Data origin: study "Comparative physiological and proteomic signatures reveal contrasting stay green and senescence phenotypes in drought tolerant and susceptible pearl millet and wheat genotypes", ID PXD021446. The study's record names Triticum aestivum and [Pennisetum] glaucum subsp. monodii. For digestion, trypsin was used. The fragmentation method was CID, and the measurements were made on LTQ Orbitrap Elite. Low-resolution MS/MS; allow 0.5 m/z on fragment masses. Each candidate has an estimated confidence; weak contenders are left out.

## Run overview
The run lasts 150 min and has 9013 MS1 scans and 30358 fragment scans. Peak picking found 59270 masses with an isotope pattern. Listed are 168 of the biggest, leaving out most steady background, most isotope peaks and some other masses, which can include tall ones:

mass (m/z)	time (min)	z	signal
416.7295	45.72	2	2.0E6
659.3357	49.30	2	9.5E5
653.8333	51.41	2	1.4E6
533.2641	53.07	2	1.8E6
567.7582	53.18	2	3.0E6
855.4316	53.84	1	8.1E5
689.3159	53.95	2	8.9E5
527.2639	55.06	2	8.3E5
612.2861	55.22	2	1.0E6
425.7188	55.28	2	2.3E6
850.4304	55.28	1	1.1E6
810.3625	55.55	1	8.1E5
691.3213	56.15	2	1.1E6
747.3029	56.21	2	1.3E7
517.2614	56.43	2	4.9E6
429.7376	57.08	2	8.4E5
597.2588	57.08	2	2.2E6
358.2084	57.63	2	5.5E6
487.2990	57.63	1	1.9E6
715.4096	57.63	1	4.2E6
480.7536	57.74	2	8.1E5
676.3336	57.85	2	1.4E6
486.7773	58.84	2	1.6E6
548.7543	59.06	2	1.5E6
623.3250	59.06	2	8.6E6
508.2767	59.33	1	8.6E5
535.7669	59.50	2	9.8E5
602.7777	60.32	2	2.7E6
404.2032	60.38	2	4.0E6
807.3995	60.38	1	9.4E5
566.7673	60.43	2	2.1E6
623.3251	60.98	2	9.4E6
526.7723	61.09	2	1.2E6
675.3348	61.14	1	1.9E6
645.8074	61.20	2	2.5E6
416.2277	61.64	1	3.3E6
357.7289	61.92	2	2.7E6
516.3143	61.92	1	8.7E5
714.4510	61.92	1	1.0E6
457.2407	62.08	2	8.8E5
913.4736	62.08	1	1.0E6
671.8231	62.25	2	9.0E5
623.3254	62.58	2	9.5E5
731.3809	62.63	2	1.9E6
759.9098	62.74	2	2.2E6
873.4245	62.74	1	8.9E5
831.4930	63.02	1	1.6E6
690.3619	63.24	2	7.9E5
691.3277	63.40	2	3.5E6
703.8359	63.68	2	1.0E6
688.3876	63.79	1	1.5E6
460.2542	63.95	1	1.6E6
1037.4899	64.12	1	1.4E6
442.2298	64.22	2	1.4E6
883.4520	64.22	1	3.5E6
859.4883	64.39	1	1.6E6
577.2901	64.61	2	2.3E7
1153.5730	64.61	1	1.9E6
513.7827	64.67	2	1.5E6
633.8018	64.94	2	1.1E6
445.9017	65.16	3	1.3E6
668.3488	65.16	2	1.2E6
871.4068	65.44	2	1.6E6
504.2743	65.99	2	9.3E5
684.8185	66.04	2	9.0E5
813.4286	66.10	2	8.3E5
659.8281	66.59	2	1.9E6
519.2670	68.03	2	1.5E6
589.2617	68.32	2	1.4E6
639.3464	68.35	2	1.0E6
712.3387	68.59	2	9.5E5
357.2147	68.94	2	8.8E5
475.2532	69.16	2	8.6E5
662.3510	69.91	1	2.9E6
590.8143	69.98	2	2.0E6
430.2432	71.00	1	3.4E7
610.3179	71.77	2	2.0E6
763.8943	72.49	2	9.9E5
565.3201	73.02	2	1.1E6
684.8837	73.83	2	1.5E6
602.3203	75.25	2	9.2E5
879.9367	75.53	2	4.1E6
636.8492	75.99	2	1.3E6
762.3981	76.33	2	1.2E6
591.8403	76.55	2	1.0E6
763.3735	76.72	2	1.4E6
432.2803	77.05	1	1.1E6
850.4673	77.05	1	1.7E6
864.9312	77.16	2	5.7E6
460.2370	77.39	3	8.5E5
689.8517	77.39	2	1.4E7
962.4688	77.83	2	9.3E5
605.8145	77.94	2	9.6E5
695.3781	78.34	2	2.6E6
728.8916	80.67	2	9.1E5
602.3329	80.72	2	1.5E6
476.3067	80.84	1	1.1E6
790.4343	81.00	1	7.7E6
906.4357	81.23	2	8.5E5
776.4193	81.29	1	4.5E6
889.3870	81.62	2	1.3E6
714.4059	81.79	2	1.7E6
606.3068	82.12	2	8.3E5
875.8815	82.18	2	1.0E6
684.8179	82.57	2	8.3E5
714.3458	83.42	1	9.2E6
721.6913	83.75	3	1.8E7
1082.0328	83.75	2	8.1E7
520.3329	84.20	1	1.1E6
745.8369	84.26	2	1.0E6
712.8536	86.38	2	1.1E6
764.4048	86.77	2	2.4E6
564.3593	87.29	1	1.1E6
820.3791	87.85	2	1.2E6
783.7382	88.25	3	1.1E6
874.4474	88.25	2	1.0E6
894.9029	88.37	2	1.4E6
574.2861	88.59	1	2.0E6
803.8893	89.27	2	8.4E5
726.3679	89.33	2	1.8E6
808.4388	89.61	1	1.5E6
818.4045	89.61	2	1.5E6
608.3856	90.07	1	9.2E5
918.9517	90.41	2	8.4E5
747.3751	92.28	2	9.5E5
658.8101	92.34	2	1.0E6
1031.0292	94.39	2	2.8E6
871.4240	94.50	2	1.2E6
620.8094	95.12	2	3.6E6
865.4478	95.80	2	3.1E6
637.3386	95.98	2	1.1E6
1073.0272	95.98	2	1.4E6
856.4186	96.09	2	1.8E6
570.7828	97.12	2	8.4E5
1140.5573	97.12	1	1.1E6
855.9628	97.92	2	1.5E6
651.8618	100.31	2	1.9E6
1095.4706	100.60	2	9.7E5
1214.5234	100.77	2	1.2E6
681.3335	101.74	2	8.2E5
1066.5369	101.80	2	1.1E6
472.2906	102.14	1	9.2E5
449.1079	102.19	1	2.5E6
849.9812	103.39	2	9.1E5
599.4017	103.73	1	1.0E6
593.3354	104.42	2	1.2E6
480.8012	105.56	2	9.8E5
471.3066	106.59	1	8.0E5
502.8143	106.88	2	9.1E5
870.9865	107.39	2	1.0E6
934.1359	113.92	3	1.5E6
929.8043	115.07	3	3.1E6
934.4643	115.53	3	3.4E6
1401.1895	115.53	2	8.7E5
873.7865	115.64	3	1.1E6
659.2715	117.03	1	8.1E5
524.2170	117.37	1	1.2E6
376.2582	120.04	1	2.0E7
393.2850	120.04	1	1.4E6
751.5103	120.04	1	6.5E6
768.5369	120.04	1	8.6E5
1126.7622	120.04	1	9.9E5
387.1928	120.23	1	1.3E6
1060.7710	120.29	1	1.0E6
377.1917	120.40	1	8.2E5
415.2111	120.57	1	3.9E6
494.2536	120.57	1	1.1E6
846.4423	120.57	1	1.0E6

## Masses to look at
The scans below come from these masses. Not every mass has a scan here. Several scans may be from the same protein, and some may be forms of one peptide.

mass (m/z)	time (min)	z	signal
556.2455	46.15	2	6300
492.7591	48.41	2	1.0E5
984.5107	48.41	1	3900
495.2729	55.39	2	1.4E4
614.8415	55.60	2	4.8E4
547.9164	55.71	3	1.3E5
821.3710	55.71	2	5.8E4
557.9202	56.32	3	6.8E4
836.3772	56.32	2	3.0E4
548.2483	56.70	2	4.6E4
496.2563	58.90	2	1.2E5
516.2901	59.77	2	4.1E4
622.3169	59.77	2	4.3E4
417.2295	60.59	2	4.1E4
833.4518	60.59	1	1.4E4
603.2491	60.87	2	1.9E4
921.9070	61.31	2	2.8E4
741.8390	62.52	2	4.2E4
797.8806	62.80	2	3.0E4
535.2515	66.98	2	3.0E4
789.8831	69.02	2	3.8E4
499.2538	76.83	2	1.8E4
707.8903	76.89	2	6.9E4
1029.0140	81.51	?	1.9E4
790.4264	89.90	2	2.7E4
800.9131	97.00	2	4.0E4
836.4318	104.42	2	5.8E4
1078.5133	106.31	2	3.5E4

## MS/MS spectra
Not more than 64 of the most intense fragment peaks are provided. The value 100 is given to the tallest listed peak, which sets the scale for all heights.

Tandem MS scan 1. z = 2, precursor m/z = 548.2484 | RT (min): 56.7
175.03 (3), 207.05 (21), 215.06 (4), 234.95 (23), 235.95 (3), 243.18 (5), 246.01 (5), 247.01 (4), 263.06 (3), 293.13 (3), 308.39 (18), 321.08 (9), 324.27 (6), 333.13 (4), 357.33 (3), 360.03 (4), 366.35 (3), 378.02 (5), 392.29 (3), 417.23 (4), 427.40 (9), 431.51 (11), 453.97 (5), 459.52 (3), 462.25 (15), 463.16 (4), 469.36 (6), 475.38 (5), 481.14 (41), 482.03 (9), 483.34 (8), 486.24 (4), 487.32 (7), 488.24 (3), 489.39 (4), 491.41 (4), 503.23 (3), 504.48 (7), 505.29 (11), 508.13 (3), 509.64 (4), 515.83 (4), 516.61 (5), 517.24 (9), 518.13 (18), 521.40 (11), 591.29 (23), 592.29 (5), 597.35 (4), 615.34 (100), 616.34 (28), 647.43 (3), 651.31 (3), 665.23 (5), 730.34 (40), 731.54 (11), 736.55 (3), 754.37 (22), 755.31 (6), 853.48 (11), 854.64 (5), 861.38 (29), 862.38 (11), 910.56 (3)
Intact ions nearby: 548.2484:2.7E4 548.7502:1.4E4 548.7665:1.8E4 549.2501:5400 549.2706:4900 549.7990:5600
Proposed peptides:
  YAMDPTGQGR 0.99
Identified fragments:
| m/z | ion |
|---|---|
| 175.03 | y1+ |
| 207.05 | a2+ |
| 215.06 | y2-NH3+ |
| 234.95 | b2+ |
| 308.39 | y6++ |
| 417.23 | y4+ |
| 431.51 | y8++ |
| 481.14 | b4+ |
| 482.03 | b4+ isotope |
| 518.13 | y5+ |
| 597.35 | y6-H2O+ |
| 615.34 | y6+ |
| 616.34 | y6+ isotope |
| 730.34 | y7+ |
| 731.54 | y7+ isotope |
| 861.38 | y8+ |
| 862.38 | y8+ isotope |

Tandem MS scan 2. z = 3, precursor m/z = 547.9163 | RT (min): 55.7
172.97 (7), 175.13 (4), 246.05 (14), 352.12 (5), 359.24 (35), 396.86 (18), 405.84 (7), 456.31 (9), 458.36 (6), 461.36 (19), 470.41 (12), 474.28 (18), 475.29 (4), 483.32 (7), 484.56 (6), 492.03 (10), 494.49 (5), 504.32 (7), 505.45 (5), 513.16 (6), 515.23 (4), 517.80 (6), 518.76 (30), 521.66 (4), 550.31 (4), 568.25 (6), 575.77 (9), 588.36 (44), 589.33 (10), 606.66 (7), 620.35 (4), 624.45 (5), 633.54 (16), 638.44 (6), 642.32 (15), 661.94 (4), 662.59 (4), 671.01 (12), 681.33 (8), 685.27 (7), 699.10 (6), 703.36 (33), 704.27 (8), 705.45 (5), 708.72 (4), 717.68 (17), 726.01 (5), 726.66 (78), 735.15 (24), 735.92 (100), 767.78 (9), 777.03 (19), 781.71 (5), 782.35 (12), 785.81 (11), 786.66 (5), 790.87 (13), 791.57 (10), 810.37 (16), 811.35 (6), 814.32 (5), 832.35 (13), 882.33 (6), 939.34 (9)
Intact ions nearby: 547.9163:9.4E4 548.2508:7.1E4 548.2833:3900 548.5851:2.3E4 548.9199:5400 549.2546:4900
Proposed peptides:
  ATEEHLEEDGGDIAR 0.99
Identified fragments:
| m/z | ion |
|---|---|
| 175.13 | y1+ |
| 246.05 | y2+ |
| 352.12 | y7++ |
| 359.24 | y3+ |
| 396.86 | b7-H2O++ |
| 405.84 | b7++ |
| 456.31 | y4-H2O+ |
| 461.36 | b8-H2O++ |
| 470.41 | b8++ |
| 474.28 | y4+ |
| 475.29 | y4+ isotope |
| 518.76 | b9-H2O++ |
| 550.31 | b5-H2O+ |
| 568.25 | b5+ |
| 575.77 | b11-H2O++ |
| 588.36 | y6+ |
| 589.33 | y6+ isotope |
| 633.54 | b12-H2O++ |
| 642.32 | b12++ |
| 671.01 | y12++ |
| 681.33 | b6+ |
| 703.36 | y7+ |
| 704.27 | y7+ isotope |
| 735.15 | y13++ |
| 777.03 | y14-H2O++ |
| 785.81 | y14++ |
| 810.37 | b7+ |
| 811.35 | b7+ isotope |
| 832.35 | y8+ |
| 939.34 | b8+ |

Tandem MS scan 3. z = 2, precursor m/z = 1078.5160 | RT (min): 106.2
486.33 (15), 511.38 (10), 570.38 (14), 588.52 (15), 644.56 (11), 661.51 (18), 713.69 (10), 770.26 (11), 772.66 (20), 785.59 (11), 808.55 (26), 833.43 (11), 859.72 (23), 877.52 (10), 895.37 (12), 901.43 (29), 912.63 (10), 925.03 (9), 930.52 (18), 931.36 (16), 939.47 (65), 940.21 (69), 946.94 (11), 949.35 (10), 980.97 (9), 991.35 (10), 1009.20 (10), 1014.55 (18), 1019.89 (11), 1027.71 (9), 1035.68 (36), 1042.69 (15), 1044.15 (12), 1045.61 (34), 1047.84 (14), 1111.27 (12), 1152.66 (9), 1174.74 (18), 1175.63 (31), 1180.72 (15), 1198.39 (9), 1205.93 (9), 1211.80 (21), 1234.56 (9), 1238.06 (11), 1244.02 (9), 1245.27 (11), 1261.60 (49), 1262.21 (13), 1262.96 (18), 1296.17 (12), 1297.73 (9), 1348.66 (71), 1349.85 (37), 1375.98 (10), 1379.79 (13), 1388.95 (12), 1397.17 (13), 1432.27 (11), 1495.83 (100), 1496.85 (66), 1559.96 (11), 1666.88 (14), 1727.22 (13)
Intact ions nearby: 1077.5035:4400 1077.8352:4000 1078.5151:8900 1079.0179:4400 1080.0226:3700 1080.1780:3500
Proposed peptides:
  YDPDGIFSSEWSDQVLGIK 0.99
Identified fragments:
| m/z | ion |
|---|---|
| 511.38 | y5-H2O+ |
| 661.51 | b6+ |
| 772.66 | y7+ |
| 808.55 | b7+ |
| 859.72 | y8+ |
| 877.52 | b8-H2O+ |
| 895.37 | b8+ |
| 939.47 | y17++ |
| 1027.71 | y9-H2O+ |
| 1045.61 | y9+ |
| 1174.74 | y10+ |
| 1261.60 | y11+ |
| 1297.73 | b11+ |
| 1348.66 | y12+ |
| 1349.85 | y12+ isotope |
| 1495.83 | y13+ |
| 1496.85 | y13+ isotope |

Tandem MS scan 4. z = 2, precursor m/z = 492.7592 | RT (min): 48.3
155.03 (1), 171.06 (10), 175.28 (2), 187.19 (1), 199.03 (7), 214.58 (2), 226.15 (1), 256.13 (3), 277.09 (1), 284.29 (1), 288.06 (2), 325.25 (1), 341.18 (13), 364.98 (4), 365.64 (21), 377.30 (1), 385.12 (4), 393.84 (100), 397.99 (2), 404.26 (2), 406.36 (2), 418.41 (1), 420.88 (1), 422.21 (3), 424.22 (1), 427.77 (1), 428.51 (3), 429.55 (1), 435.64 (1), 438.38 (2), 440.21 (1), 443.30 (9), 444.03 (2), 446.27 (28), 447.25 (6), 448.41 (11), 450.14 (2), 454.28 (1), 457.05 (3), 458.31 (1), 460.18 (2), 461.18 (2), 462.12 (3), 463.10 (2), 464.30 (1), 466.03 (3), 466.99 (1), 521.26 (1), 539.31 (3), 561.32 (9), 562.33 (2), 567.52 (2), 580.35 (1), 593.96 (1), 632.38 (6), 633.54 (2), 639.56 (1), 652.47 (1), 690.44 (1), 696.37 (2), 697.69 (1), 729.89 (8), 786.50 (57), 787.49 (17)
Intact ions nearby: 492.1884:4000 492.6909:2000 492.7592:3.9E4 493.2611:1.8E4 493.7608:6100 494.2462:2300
Proposed peptides:
  VVGPADPSSR 0.95
Identified fragments:
| m/z | ion |
|---|---|
| 171.06 | a2+ |
| 199.03 | b2+ |
| 256.13 | b3+ |
| 365.64 | y7++ |
| 393.84 | y8++ |
| 443.30 | y9++ |
| 446.27 | y4+ |
| 447.25 | y4+ isotope |
| 539.31 | b6+ |
| 561.32 | y5+ |
| 562.33 | y5+ isotope |
| 632.38 | y6+ |
| 633.54 | y6+ isotope |
| 786.50 | y8+ |
| 787.49 | y8+ isotope |

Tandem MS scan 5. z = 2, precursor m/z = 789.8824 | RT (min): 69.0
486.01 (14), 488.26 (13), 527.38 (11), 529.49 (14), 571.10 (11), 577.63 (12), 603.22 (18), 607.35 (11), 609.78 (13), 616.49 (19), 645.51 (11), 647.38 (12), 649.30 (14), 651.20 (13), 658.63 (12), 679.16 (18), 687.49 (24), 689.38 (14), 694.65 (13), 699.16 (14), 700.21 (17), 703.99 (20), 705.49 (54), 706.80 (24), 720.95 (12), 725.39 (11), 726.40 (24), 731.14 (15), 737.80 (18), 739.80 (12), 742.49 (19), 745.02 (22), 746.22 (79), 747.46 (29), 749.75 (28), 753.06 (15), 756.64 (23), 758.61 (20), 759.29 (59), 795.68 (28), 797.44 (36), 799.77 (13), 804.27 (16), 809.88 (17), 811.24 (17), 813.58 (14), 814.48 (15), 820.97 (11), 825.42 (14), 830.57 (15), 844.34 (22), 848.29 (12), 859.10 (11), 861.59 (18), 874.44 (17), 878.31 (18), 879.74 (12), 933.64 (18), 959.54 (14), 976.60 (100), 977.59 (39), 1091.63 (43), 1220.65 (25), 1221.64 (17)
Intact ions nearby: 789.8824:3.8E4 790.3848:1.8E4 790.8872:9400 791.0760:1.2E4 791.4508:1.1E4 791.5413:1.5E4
Proposed peptides:
  GMAVEDPSSPYK(+43.01)VR 0.40
Identified fragments:
| m/z | ion |
|---|---|
| 488.26 | b5+ |
| 603.22 | b6+ |
| 687.49 | y5-H2O+ |
| 705.49 | y5+ |
| 874.44 | b9+ |
| 959.54 | y8-NH3+ |
| 976.60 | y8+ |
| 977.59 | y8+ isotope |
| 1091.63 | y9+ |
| 1220.65 | y10+ |
| 1221.64 | y10+ isotope |

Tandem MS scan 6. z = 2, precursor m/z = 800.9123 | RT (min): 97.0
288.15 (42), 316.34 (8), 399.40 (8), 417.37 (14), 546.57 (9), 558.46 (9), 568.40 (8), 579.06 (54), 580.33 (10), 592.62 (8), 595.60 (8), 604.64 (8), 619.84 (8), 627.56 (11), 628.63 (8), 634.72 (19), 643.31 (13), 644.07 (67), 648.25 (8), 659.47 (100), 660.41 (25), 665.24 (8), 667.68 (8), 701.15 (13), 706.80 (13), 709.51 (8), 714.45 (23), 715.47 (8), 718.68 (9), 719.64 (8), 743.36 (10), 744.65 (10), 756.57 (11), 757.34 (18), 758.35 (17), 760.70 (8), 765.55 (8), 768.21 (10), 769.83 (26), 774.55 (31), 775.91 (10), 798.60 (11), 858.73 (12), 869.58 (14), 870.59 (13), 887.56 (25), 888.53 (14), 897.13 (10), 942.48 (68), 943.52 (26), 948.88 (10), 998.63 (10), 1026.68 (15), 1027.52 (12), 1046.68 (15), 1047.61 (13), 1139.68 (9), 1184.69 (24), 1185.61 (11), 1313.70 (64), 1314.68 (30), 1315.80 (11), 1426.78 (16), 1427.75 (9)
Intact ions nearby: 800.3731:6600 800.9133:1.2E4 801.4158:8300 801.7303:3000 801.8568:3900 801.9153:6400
Proposed peptides:
  (+42.01)-SADELRLDLEELR 0.99
Identified fragments:
| m/z | ion |
|---|---|
| 288.15 | a3+ |
| 316.34 | b3+ |
| 399.40 | y3-H2O+ |
| 417.37 | y3+ |
| 558.46 | b5+ |
| 579.06 | y9++ |
| 659.47 | y5+ |
| 660.41 | y5+ isotope |
| 701.15 | y11++ |
| 714.45 | b6+ |
| 715.47 | b6+ isotope |
| 774.55 | y6+ |
| 869.58 | y7-H2O+ |
| 887.56 | y7+ |
| 888.53 | y7+ isotope |
| 942.48 | b8+ |
| 943.52 | b8+ isotope |
| 1026.68 | y8-NH3+ |
| 1027.52 | y8-NH3+ isotope |
| 1139.68 | y9-NH3+ |
| 1184.69 | b10+ |
| 1185.61 | b10+ isotope |
| 1313.70 | b11+ |
| 1314.68 | b11+ isotope |
| 1426.78 | b12+ |
| 1427.75 | b12+ isotope |

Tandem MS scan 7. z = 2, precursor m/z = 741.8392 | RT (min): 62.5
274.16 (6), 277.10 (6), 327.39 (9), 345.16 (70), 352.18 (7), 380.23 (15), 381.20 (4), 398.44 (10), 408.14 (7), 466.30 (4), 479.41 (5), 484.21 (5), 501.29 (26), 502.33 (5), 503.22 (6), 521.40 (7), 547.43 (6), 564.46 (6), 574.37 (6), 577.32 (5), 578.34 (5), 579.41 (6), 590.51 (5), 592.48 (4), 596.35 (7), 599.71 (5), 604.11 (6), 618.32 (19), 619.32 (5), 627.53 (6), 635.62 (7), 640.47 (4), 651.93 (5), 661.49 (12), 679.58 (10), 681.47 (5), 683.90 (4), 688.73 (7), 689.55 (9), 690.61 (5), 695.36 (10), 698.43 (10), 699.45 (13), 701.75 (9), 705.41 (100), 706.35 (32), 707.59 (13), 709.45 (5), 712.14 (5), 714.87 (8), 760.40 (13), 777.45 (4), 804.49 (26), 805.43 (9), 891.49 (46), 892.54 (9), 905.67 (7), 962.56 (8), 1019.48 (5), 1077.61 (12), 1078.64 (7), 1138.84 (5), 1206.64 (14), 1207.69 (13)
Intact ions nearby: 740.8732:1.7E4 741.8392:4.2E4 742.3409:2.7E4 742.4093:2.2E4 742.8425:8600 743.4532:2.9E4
Proposed peptides:
  LYEDASVSDNDVR 0.99
Identified fragments:
| m/z | ion |
|---|---|
| 274.16 | y2+ |
| 277.10 | b2+ |
| 521.40 | b4+ |
| 564.46 | a5+ |
| 574.37 | b5-H2O+ |
| 592.48 | b5+ |
| 618.32 | y5+ |
| 619.32 | y5+ isotope |
| 661.49 | b6-H2O+ |
| 705.41 | y6+ |
| 706.35 | y6+ isotope |
| 760.40 | b7-H2O+ |
| 804.49 | y7+ |
| 805.43 | y7+ isotope |
| 891.49 | y8+ |
| 892.54 | y8+ isotope |
| 1077.61 | y10+ |
| 1078.64 | y10+ isotope |
| 1206.64 | y11+ |
| 1207.69 | y11+ isotope |

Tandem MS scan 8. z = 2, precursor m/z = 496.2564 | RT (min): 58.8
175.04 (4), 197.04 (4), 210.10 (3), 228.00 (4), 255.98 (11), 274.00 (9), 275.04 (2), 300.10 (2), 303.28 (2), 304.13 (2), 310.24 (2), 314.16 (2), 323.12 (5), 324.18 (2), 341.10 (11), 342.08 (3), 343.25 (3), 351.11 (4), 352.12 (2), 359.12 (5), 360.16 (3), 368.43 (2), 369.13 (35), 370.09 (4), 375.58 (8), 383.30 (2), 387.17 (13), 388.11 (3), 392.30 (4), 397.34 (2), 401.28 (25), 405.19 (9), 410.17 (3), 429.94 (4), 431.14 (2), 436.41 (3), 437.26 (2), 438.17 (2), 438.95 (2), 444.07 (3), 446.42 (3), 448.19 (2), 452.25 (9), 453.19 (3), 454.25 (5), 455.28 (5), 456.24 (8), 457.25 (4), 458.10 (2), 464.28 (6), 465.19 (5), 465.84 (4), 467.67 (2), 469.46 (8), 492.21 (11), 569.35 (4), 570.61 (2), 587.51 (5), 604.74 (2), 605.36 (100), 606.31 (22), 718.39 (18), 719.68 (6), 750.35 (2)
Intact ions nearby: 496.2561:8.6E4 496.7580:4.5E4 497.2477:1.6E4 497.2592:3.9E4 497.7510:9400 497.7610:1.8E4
Proposed peptides:
  DGTIISTER 0.99
Identified fragments:
| m/z | ion |
|---|---|
| 175.04 | y1+ |
| 255.98 | b3-H2O+ |
| 274.00 | b3+ |
| 304.13 | y2+ |
| 369.13 | b4-H2O+ |
| 370.09 | b4-H2O+ isotope |
| 387.17 | b4+ |
| 401.28 | y7-H2O++ |
| 405.19 | y3+ |
| 492.21 | y4+ |
| 569.35 | b6-H2O+ |
| 605.36 | y5+ |
| 606.31 | y5+ isotope |
| 718.39 | y6+ |

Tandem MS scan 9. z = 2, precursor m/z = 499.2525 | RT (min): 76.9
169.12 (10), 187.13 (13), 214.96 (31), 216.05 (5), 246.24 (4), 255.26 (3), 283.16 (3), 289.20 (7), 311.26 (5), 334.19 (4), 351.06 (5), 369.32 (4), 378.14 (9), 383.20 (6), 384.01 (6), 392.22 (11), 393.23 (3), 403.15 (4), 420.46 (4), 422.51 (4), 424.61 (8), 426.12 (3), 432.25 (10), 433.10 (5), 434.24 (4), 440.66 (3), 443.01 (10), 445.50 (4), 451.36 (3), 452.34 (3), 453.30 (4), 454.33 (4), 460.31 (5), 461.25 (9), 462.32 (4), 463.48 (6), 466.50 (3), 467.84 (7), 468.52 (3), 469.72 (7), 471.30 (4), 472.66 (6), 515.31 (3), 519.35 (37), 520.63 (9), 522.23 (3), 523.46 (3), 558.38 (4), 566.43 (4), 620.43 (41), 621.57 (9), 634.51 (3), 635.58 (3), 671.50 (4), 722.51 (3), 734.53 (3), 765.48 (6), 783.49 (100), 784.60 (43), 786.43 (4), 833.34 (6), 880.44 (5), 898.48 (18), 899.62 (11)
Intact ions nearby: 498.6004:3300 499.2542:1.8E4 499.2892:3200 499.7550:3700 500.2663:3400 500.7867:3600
Proposed peptides:
  VDYTSWVK 0.99
Identified fragments:
| m/z | ion |
|---|---|
| 187.13 | a2+ |
| 214.96 | b2+ |
| 246.24 | y2+ |
| 378.14 | b3+ |
| 392.22 | y6++ |
| 432.25 | y3+ |
| 461.25 | b4-H2O+ |
| 462.32 | b4-H2O+ isotope |
| 519.35 | y4+ |
| 566.43 | b5+ |
| 620.43 | y5+ |
| 621.57 | y5+ isotope |
| 765.48 | y6-H2O+ |
| 783.49 | y6+ |
| 784.60 | y6+ isotope |
| 833.34 | b7-H2O+ |
| 880.44 | y7-H2O+ |
| 898.48 | y7+ |
| 899.62 | y7+ isotope |

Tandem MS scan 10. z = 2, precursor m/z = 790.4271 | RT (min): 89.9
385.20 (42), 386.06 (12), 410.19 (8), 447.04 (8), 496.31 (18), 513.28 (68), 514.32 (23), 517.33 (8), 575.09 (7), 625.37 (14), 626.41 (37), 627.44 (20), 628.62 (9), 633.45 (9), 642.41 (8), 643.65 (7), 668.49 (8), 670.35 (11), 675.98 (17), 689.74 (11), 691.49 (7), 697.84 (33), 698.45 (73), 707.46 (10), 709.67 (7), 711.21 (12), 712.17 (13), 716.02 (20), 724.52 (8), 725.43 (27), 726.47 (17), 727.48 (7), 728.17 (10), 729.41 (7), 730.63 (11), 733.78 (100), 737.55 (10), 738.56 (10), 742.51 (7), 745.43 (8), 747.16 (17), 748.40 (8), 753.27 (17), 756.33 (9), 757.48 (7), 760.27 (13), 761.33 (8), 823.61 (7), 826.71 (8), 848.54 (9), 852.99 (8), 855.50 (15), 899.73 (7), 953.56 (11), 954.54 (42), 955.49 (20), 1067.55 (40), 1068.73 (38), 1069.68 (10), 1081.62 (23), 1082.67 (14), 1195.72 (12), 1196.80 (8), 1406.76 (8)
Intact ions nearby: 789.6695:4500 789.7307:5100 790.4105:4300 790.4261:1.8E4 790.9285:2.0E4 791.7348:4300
Proposed peptides: unassigned

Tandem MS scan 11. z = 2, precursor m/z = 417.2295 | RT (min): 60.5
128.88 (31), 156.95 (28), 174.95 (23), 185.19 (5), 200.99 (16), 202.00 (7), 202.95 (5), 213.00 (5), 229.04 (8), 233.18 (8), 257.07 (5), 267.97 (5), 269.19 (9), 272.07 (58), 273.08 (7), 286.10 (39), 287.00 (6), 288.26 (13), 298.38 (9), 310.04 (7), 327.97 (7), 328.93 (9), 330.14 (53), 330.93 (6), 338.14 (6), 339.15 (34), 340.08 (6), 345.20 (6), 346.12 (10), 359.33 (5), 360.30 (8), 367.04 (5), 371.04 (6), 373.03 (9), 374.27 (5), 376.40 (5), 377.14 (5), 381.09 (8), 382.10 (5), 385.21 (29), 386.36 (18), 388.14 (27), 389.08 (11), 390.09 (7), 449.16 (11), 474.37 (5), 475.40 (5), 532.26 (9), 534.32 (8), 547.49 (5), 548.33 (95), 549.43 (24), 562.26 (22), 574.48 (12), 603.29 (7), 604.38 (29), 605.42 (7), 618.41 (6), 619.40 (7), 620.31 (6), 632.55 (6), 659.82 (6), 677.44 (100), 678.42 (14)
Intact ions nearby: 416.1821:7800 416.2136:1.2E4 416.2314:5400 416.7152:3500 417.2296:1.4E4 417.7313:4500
Proposed peptides:
  GVEYLPR 0.98
Identified fragments:
| m/z | ion |
|---|---|
| 128.88 | a2+ |
| 156.95 | b2+ |
| 174.95 | y1+ |
| 267.97 | b3-H2O+ |
| 272.07 | y2+ |
| 286.10 | b3+ |
| 339.15 | y5++ |
| 385.21 | y3+ |
| 449.16 | b4+ |
| 548.33 | y4+ |
| 549.43 | y4+ isotope |
| 562.26 | b5+ |
| 677.44 | y5+ |
| 678.42 | y5+ isotope |

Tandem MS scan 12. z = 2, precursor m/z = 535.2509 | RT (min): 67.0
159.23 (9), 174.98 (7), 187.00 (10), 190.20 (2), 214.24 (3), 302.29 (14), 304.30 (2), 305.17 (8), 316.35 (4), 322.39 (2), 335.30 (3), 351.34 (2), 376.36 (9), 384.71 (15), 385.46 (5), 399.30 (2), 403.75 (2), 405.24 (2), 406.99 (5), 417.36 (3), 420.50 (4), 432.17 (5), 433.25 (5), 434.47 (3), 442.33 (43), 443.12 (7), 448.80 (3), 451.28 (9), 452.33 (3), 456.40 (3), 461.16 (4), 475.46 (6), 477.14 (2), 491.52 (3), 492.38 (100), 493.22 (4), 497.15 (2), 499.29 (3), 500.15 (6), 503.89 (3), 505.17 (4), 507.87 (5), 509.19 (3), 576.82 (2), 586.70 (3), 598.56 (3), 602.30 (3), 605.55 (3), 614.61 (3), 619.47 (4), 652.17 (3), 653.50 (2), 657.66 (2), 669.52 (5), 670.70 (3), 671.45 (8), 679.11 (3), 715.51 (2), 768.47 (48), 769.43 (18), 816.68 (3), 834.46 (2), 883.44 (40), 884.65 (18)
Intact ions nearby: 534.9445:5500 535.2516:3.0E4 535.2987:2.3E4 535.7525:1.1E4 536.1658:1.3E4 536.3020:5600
Proposed peptides:
  SVDPGYFER 0.99
Identified fragments:
| m/z | ion |
|---|---|
| 159.23 | a2+ |
| 187.00 | b2+ |
| 302.29 | b3+ |
| 304.30 | y2+ |
| 384.71 | y6++ |
| 399.30 | b4+ |
| 442.33 | y7++ |
| 451.28 | y3+ |
| 452.33 | y3+ isotope |
| 671.45 | y5+ |
| 768.47 | y6+ |
| 769.43 | y6+ isotope |
| 883.44 | y7+ |

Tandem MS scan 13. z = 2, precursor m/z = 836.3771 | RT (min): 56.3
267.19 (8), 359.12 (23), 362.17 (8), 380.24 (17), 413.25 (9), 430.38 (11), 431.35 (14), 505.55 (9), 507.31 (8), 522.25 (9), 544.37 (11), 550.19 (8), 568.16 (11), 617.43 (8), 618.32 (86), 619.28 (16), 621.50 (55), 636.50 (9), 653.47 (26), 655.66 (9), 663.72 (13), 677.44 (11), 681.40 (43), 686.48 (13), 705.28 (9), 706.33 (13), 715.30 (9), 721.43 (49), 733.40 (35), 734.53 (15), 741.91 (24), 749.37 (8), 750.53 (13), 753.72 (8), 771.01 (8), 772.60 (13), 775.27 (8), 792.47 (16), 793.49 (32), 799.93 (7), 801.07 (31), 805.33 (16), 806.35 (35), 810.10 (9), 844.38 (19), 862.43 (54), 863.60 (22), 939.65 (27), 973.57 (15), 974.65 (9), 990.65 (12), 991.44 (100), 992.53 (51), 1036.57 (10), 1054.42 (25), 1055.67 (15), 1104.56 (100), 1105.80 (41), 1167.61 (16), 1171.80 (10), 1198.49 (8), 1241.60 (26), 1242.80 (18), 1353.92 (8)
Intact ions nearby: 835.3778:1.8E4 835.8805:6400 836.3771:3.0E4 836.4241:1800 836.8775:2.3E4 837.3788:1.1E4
Proposed peptides:
  ATEEHLEEDGSDIAR 0.99
Identified fragments:
| m/z | ion |
|---|---|
| 359.12 | y3+ |
| 413.25 | b4-H2O+ |
| 431.35 | b4+ |
| 550.19 | b5-H2O+ |
| 568.16 | b5+ |
| 618.32 | y6+ |
| 619.28 | y6+ isotope |
| 621.50 | y11++ |
| 681.40 | b6+ |
| 733.40 | y7+ |
| 734.53 | y7+ isotope |
| 749.37 | b14++ |
| 750.53 | y13++ |
| 801.07 | y14++ |
| 844.38 | y8-H2O+ |
| 862.43 | y8+ |
| 863.60 | y8+ isotope |
| 991.44 | y9+ |
| 992.53 | y9+ isotope |
| 1054.42 | b9+ |
| 1104.56 | y10+ |
| 1198.49 | b11+ |
| 1241.60 | y11+ |
| 1242.80 | y11+ isotope |

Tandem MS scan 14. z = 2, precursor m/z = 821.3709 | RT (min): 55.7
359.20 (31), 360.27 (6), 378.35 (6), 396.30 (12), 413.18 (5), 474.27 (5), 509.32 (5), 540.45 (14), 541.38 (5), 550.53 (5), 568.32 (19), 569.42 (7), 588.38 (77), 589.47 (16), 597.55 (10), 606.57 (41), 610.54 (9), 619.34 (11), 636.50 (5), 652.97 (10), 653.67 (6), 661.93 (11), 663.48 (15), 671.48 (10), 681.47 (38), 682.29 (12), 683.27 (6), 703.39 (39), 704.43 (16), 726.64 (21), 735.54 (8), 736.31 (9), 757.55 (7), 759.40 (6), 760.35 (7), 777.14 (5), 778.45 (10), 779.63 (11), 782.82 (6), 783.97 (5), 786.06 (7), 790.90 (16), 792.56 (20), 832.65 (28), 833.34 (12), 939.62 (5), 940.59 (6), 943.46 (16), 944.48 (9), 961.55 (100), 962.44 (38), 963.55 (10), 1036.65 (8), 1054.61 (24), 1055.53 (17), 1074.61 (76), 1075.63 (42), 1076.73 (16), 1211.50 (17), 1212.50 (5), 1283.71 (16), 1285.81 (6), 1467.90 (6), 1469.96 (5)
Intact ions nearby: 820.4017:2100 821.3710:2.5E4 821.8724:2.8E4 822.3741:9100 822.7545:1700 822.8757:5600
Same neutral mass as scan 2, in a different charge state and at about the same time. Recurring here: scan 2's b8+, y3+, y4+, y6+, y7+, y8+, y13++ and y14++.
Proposed peptides:
  ATEEHLEEDGGDIAR 0.99
Identified fragments:
| m/z | ion |
|---|---|
| 359.20 | y3+ |
| 360.27 | y3+ isotope |
| 413.18 | b4-H2O+ |
| 474.27 | y4+ |
| 540.45 | a5+ |
| 568.32 | b5+ |
| 569.42 | b5+ isotope |
| 588.38 | y6+ |
| 589.47 | y6+ isotope |
| 597.55 | y11-H2O++ |
| 606.57 | y11++ |
| 661.93 | y12-H2O++ |
| 663.48 | b6-H2O+ |
| 681.47 | b6+ |
| 682.29 | b6+ isotope |
| 703.39 | y7+ |
| 704.43 | y7+ isotope |
| 726.64 | y13-H2O++ |
| 735.54 | y13++ |
| 777.14 | y14-H2O++ |
| 786.06 | y14++ |
| 792.56 | b7-H2O+ |
| 832.65 | y8+ |
| 939.62 | b8+ |
| 943.46 | y9-H2O+ |
| 944.48 | y9-H2O+ isotope |
| 961.55 | y9+ |
| 962.44 | y9+ isotope |
| 1036.65 | b9-H2O+ |
| 1054.61 | b9+ |
| 1055.53 | b9+ isotope |
| 1074.61 | y10+ |
| 1075.63 | y10+ isotope |
| 1211.50 | y11+ |
| 1212.50 | y11+ isotope |
| 1283.71 | b12+ |
| 1467.90 | b14+ |

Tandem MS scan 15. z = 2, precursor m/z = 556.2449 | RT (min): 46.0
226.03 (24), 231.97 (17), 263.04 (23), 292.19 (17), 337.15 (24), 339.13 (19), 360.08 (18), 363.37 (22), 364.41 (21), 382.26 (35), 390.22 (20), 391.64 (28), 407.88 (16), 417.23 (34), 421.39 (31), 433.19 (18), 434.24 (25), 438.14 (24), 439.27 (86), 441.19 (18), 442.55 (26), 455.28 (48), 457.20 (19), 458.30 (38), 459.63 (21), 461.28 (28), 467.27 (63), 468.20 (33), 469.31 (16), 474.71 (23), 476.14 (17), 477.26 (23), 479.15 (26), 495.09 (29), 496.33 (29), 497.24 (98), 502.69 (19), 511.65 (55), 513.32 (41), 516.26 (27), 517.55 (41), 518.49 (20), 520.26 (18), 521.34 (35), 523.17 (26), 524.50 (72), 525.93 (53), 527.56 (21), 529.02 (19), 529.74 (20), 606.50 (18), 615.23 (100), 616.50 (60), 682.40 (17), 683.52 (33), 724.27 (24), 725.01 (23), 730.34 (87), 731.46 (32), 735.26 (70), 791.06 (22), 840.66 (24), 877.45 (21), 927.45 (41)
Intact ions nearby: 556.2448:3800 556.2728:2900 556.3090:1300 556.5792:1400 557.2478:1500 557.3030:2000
Against scan 1, the neutral mass is about 15.99 Da heavier. Recurring here: scan 1's y4+, y6+ and y7+. Moved by the same mass, divided by the ion's charge: that scan's b4+ to 497.24, y8+ to 877.45, y8++ to 439.27.
Proposed peptides:
  YAM(+15.99)DPTGQGR 0.99
Identified fragments:
| m/z | ion |
|---|---|
| 231.97 | y2+ |
| 360.08 | y3+ |
| 382.26 | b3+ |
| 417.23 | y4+ |
| 439.27 | y8++ |
| 474.71 | y9++ |
| 479.15 | b4-H2O+ |
| 497.24 | b4+ |
| 615.23 | y6+ |
| 730.34 | y7+ |
| 731.46 | y7+ isotope |
| 877.45 | y8+ |

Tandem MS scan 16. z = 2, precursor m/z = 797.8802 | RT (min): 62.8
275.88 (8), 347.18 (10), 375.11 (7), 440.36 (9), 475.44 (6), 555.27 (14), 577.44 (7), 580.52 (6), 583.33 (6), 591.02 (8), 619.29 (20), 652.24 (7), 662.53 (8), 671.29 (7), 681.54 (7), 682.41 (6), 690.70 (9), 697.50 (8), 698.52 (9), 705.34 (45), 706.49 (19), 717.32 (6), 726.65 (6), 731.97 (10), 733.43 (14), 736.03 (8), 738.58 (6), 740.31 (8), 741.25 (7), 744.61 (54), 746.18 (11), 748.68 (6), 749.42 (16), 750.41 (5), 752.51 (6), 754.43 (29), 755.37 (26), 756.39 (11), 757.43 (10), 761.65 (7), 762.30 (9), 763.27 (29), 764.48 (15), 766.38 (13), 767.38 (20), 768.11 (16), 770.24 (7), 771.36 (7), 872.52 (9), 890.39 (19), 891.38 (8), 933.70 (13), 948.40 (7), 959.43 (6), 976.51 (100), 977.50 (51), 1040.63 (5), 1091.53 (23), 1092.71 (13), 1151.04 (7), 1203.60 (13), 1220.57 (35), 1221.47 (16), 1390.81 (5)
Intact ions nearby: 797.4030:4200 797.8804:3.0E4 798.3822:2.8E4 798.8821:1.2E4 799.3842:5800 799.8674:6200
Proposed peptides:
  GM(+15.99)AVEDPSSPYK(+43.01)VR 0.90
Identified fragments:
| m/z | ion |
|---|---|
| 347.18 | a4+ |
| 375.11 | b4+ |
| 440.36 | y7++ |
| 619.29 | b6+ |
| 705.34 | y5+ |
| 706.49 | y5+ isotope |
| 890.39 | b9+ |
| 891.38 | b9+ isotope |
| 976.51 | y8+ |
| 977.50 | y8+ isotope |
| 1091.53 | y9+ |
| 1092.71 | y9+ isotope |
| 1203.60 | y10-NH3+ |
| 1220.57 | y10+ |
| 1221.47 | y10+ isotope |
| 1390.81 | y12+ |

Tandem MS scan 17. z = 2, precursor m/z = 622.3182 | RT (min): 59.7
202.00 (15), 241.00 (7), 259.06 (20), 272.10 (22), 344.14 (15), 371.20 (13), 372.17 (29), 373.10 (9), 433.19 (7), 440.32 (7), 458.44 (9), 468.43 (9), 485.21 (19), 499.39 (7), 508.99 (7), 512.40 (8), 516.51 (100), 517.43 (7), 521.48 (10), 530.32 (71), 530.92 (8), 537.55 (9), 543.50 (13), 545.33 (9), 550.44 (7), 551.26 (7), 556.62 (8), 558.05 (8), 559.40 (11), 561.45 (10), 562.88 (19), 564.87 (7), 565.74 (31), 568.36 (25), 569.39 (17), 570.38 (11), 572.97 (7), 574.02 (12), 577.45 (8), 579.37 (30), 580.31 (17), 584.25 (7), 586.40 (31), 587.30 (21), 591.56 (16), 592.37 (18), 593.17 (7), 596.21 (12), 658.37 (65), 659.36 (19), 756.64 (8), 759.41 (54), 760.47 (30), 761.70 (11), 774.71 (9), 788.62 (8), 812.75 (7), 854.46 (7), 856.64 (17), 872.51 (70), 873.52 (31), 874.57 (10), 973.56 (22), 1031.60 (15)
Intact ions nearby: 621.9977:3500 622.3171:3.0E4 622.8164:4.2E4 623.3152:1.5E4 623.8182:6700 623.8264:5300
Proposed peptides:
  NSGILTPEEGAR 0.99
Identified fragments:
| m/z | ion |
|---|---|
| 202.00 | b2+ |
| 241.00 | b3-H2O+ |
| 259.06 | b3+ |
| 344.14 | a4+ |
| 372.17 | b4+ |
| 373.10 | b4+ isotope |
| 485.21 | b5+ |
| 561.45 | y5+ |
| 565.74 | y11++ |
| 568.36 | b6-H2O+ |
| 586.40 | b6+ |
| 658.37 | y6+ |
| 659.36 | y6+ isotope |
| 759.41 | y7+ |
| 760.47 | y7+ isotope |
| 854.46 | y8-H2O+ |
| 872.51 | y8+ |
| 873.52 | y8+ isotope |

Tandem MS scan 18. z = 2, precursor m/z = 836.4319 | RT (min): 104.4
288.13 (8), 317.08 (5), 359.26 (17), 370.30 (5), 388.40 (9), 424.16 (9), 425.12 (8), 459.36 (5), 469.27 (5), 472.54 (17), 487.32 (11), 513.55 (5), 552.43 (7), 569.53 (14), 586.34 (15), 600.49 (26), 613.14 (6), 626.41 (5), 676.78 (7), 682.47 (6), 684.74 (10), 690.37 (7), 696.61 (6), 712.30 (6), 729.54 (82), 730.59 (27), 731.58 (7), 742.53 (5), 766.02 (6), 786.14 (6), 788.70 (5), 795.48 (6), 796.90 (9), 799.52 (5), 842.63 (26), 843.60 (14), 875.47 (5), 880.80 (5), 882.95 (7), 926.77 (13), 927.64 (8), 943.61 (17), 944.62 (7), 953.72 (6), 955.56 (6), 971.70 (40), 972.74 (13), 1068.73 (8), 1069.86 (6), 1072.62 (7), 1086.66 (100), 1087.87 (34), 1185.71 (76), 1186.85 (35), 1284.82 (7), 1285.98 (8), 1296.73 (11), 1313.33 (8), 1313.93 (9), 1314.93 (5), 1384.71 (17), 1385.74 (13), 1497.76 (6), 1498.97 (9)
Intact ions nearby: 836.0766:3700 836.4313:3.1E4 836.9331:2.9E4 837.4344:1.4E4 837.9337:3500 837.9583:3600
Proposed peptides:
  ANSDVVDEIEQLALR 0.99
Identified fragments:
| m/z | ion |
|---|---|
| 288.13 | y2+ |
| 359.26 | y3+ |
| 370.30 | b4-H2O+ |
| 388.40 | b4+ |
| 459.36 | a5+ |
| 469.27 | b5-H2O+ |
| 472.54 | y4+ |
| 487.32 | b5+ |
| 586.34 | b6+ |
| 600.49 | y5+ |
| 729.54 | y6+ |
| 730.59 | y6+ isotope |
| 842.63 | y7+ |
| 843.60 | y7+ isotope |
| 943.61 | b9+ |
| 944.62 | b9+ isotope |
| 953.72 | y8-H2O+ |
| 971.70 | y8+ |
| 972.74 | y8+ isotope |
| 1068.73 | y9-H2O+ |
| 1069.86 | y9-H2O+ isotope |
| 1072.62 | b10+ |
| 1086.66 | y9+ |
| 1185.71 | y10+ |
| 1186.85 | y10+ isotope |
| 1284.82 | y11+ |
| 1296.73 | b12-NH3+ |
| 1384.71 | b13+ |
| 1385.74 | b13+ isotope |
| 1497.76 | b14+ |

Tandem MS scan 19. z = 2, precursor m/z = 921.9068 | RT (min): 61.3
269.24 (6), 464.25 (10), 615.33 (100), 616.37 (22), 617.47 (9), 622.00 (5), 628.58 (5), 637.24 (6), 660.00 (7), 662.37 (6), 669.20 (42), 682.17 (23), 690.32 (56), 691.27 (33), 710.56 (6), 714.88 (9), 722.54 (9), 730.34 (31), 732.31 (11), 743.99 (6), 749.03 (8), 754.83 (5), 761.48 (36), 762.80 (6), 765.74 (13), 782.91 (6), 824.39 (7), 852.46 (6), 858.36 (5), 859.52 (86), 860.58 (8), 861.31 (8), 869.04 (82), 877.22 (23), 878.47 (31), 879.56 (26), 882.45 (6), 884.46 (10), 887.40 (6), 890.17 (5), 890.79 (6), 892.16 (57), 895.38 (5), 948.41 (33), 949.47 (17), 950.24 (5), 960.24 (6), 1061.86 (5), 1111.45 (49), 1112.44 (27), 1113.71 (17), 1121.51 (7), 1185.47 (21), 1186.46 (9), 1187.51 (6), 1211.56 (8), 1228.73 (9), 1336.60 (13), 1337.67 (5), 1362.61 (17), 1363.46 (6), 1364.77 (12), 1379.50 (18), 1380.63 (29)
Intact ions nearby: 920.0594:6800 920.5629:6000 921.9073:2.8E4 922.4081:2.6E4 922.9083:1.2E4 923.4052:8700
Proposed peptides:
  YDGQPK(+43.01)YAM(+15.99)DPTGQGR 0.90
Identified fragments:
| m/z | ion |
|---|---|
| 464.25 | b4+ |
| 615.33 | y6+ |
| 616.37 | y6+ isotope |
| 690.32 | y12++ |
| 730.34 | y7+ |
| 732.31 | b6+ |
| 782.91 | y14++ |
| 877.22 | y8+ or b7-H2O+ |
| 895.38 | b7+ |
| 948.41 | y9+ |
| 949.47 | y9+ isotope |
| 1111.45 | y10+ |
| 1112.44 | y10+ isotope |
| 1362.61 | y12-NH3+ |
| 1363.46 | y12-NH3+ isotope |
| 1379.50 | y12+ |

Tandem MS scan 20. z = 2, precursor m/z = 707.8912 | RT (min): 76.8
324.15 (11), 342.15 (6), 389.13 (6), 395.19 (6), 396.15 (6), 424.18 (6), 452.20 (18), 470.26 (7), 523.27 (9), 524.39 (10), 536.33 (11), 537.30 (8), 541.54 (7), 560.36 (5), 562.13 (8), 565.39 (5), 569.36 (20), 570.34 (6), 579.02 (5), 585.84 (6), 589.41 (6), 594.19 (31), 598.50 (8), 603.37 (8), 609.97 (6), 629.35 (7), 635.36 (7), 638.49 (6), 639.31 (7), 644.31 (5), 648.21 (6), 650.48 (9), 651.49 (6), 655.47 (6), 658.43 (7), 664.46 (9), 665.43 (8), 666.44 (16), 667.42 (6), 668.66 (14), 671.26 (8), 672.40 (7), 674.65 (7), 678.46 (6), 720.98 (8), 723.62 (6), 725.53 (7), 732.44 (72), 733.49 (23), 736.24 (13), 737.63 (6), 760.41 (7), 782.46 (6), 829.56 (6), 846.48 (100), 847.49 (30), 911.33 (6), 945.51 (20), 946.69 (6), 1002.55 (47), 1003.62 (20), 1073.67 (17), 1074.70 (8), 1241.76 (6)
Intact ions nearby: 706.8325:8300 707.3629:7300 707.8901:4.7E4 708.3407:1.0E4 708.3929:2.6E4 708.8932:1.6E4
Proposed peptides:
  EVLAGVNPVM(+15.99)ITR 0.99
Identified fragments:
| m/z | ion |
|---|---|
| 324.15 | b3-H2O+ |
| 342.15 | b3+ |
| 395.19 | b4-H2O+ |
| 452.20 | b5-H2O+ |
| 470.26 | b5+ |
| 536.33 | y4+ |
| 569.36 | b6+ |
| 570.34 | b6+ isotope |
| 594.19 | y11++ |
| 635.36 | y5+ |
| 666.44 | b7-NH3+ |
| 667.42 | b7-NH3+ isotope |
| 732.44 | y6+ |
| 733.49 | y6+ isotope |
| 846.48 | y7+ |
| 847.49 | y7+ isotope |
| 945.51 | y8+ |
| 946.69 | y8+ isotope |
| 1002.55 | y9+ |
| 1003.62 | y9+ isotope |
| 1073.67 | y10+ |
| 1074.70 | y10+ isotope |

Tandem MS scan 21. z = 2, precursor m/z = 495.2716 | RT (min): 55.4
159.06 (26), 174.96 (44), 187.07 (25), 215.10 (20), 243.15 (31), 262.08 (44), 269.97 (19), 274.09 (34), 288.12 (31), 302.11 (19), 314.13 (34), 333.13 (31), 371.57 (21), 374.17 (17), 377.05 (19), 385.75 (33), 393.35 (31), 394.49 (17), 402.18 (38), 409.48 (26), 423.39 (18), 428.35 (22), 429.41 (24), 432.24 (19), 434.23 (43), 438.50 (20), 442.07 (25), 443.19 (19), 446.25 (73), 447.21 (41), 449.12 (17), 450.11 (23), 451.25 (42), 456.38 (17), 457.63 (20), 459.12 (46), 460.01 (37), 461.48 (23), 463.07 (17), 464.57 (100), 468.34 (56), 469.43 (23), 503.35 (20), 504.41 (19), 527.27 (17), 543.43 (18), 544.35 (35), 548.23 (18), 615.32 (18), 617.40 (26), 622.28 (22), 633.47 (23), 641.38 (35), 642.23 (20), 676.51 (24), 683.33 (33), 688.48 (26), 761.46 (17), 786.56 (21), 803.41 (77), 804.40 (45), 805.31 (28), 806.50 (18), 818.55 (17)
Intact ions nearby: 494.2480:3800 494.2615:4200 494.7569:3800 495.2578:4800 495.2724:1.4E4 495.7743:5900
Proposed peptides:
  SVDAK(+43.01)LASR 0.90
Identified fragments:
| m/z | ion |
|---|---|
| 159.06 | a2+ |
| 174.96 | y1+ |
| 187.07 | b2+ |
| 262.08 | y2+ |
| 274.09 | a3+ |
| 302.11 | b3+ |
| 333.13 | y3+ |
| 402.18 | y7++ |
| 446.25 | y4+ |
| 527.27 | b5-NH3+ |
| 544.35 | b5+ |
| 617.40 | y5+ |
| 688.48 | y6+ |
| 803.41 | y7+ |
| 804.40 | y7+ isotope |

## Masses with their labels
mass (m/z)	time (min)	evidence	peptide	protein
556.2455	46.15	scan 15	YAM(+15.99)DPTGQGR	glucan endo-1,3-beta-D-glucosidase (A0A9R1GGX9)
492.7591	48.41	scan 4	VVGPADPSSR	Dirigent protein (A0A3B6LWS9)
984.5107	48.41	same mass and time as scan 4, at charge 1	VVGPADPSSR	Dirigent protein (A0A3B6LWS9)
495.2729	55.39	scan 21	SVDAK(+43.01)LASR	Calcyclin-binding protein (A0A077RQJ1)
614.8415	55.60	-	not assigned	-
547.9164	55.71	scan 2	ATEEHLEEDGGDIAR	L-gulonolactone oxidase (A0A9R1LWK5)
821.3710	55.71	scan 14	ATEEHLEEDGGDIAR	L-gulonolactone oxidase (A0A9R1LWK5)
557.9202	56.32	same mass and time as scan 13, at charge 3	ATEEHLEEDGSDIAR	a variant or close relative of L-gulonolactone oxidase (A0A9R1LWK5)
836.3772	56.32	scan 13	ATEEHLEEDGSDIAR	a variant or close relative of L-gulonolactone oxidase (A0A9R1LWK5)
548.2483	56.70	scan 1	YAMDPTGQGR	glucan endo-1,3-beta-D-glucosidase (A0A9R1GGX9)
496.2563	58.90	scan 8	DGTIISTER	L-gulonolactone oxidase (A0A9R1LWK5)
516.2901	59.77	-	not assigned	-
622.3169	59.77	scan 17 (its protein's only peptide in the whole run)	NSGILTPEEGAR	Uncharacterized protein (A0A3B6DJW5) (rests on one peptide)
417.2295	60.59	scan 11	GVEYLPR	glucan endo-1,3-beta-D-glucosidase (A0A9R1GGX9)
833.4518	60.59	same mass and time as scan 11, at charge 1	GVEYLPR	glucan endo-1,3-beta-D-glucosidase (A0A9R1GGX9)
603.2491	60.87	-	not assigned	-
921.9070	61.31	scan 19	YDGQPK(+43.01)YAM(+15.99)DPTGQGR	glucan endo-1,3-beta-D-glucosidase (A0A9R1GGX9)
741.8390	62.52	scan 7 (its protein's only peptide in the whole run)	LYEDASVSDNDVR	CTLH domain-containing protein (A0A3B6EJR2) (rests on one peptide)
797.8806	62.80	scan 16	GM(+15.99)AVEDPSSPYK(+43.01)VR	Lox1
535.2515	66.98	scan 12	SVDPGYFER	glucan endo-1,3-beta-D-glucosidase (A0A9R1GGX9)
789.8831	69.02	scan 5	GMAVEDPSSPYK(+43.01)VR (only a guess)	Lox1, if the peptide is right
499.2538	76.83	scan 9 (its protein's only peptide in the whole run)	VDYTSWVK	Phytocyanin domain-containing protein (A0A9R1EEM9) (rests on one peptide)
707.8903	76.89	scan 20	EVLAGVNPVM(+15.99)ITR	Lox1
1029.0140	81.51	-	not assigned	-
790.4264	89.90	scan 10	not assigned	-
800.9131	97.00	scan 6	(+42.01)-SADELRLDLEELR	Calcyclin-binding protein (A0A077RQJ1)
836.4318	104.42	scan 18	ANSDVVDEIEQLALR	L-gulonolactone oxidase (A0A9R1LWK5)
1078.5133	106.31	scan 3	YDPDGIFSSEWSDQVLGIK	L-gulonolactone oxidase (A0A9R1LWK5)

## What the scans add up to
- Scans 1, 11, 12, 15 and 19: 4 peptides of glucan endo-1,3-beta-D-glucosidase (CFC21_056095, A0A9R1GGX9, Triticum aestivum). These scans cover residues 322-330, 337-352 and 361-367 of its 485 residues.
- Scans 2, 3, 8, 13, 14 and 18: 5 peptides of L-gulonolactone oxidase (CFC21_098234, A0A9R1LWK5, Triticum aestivum) or of its close relatives.
- Scans 6 and 21: 2 peptides of Calcyclin-binding protein (LOC123070827, A0A077RQJ1, Triticum aestivum). These scans cover residues 2-14 and 35-43 of its 217 residues.
- Scans 16 and 20: 2 peptides of Lipoxygenase (Lox1, C6K7G4, Triticum aestivum). These scans cover residues 363-375 and 606-619 of its 861 residues. Scan 5 may belong here too.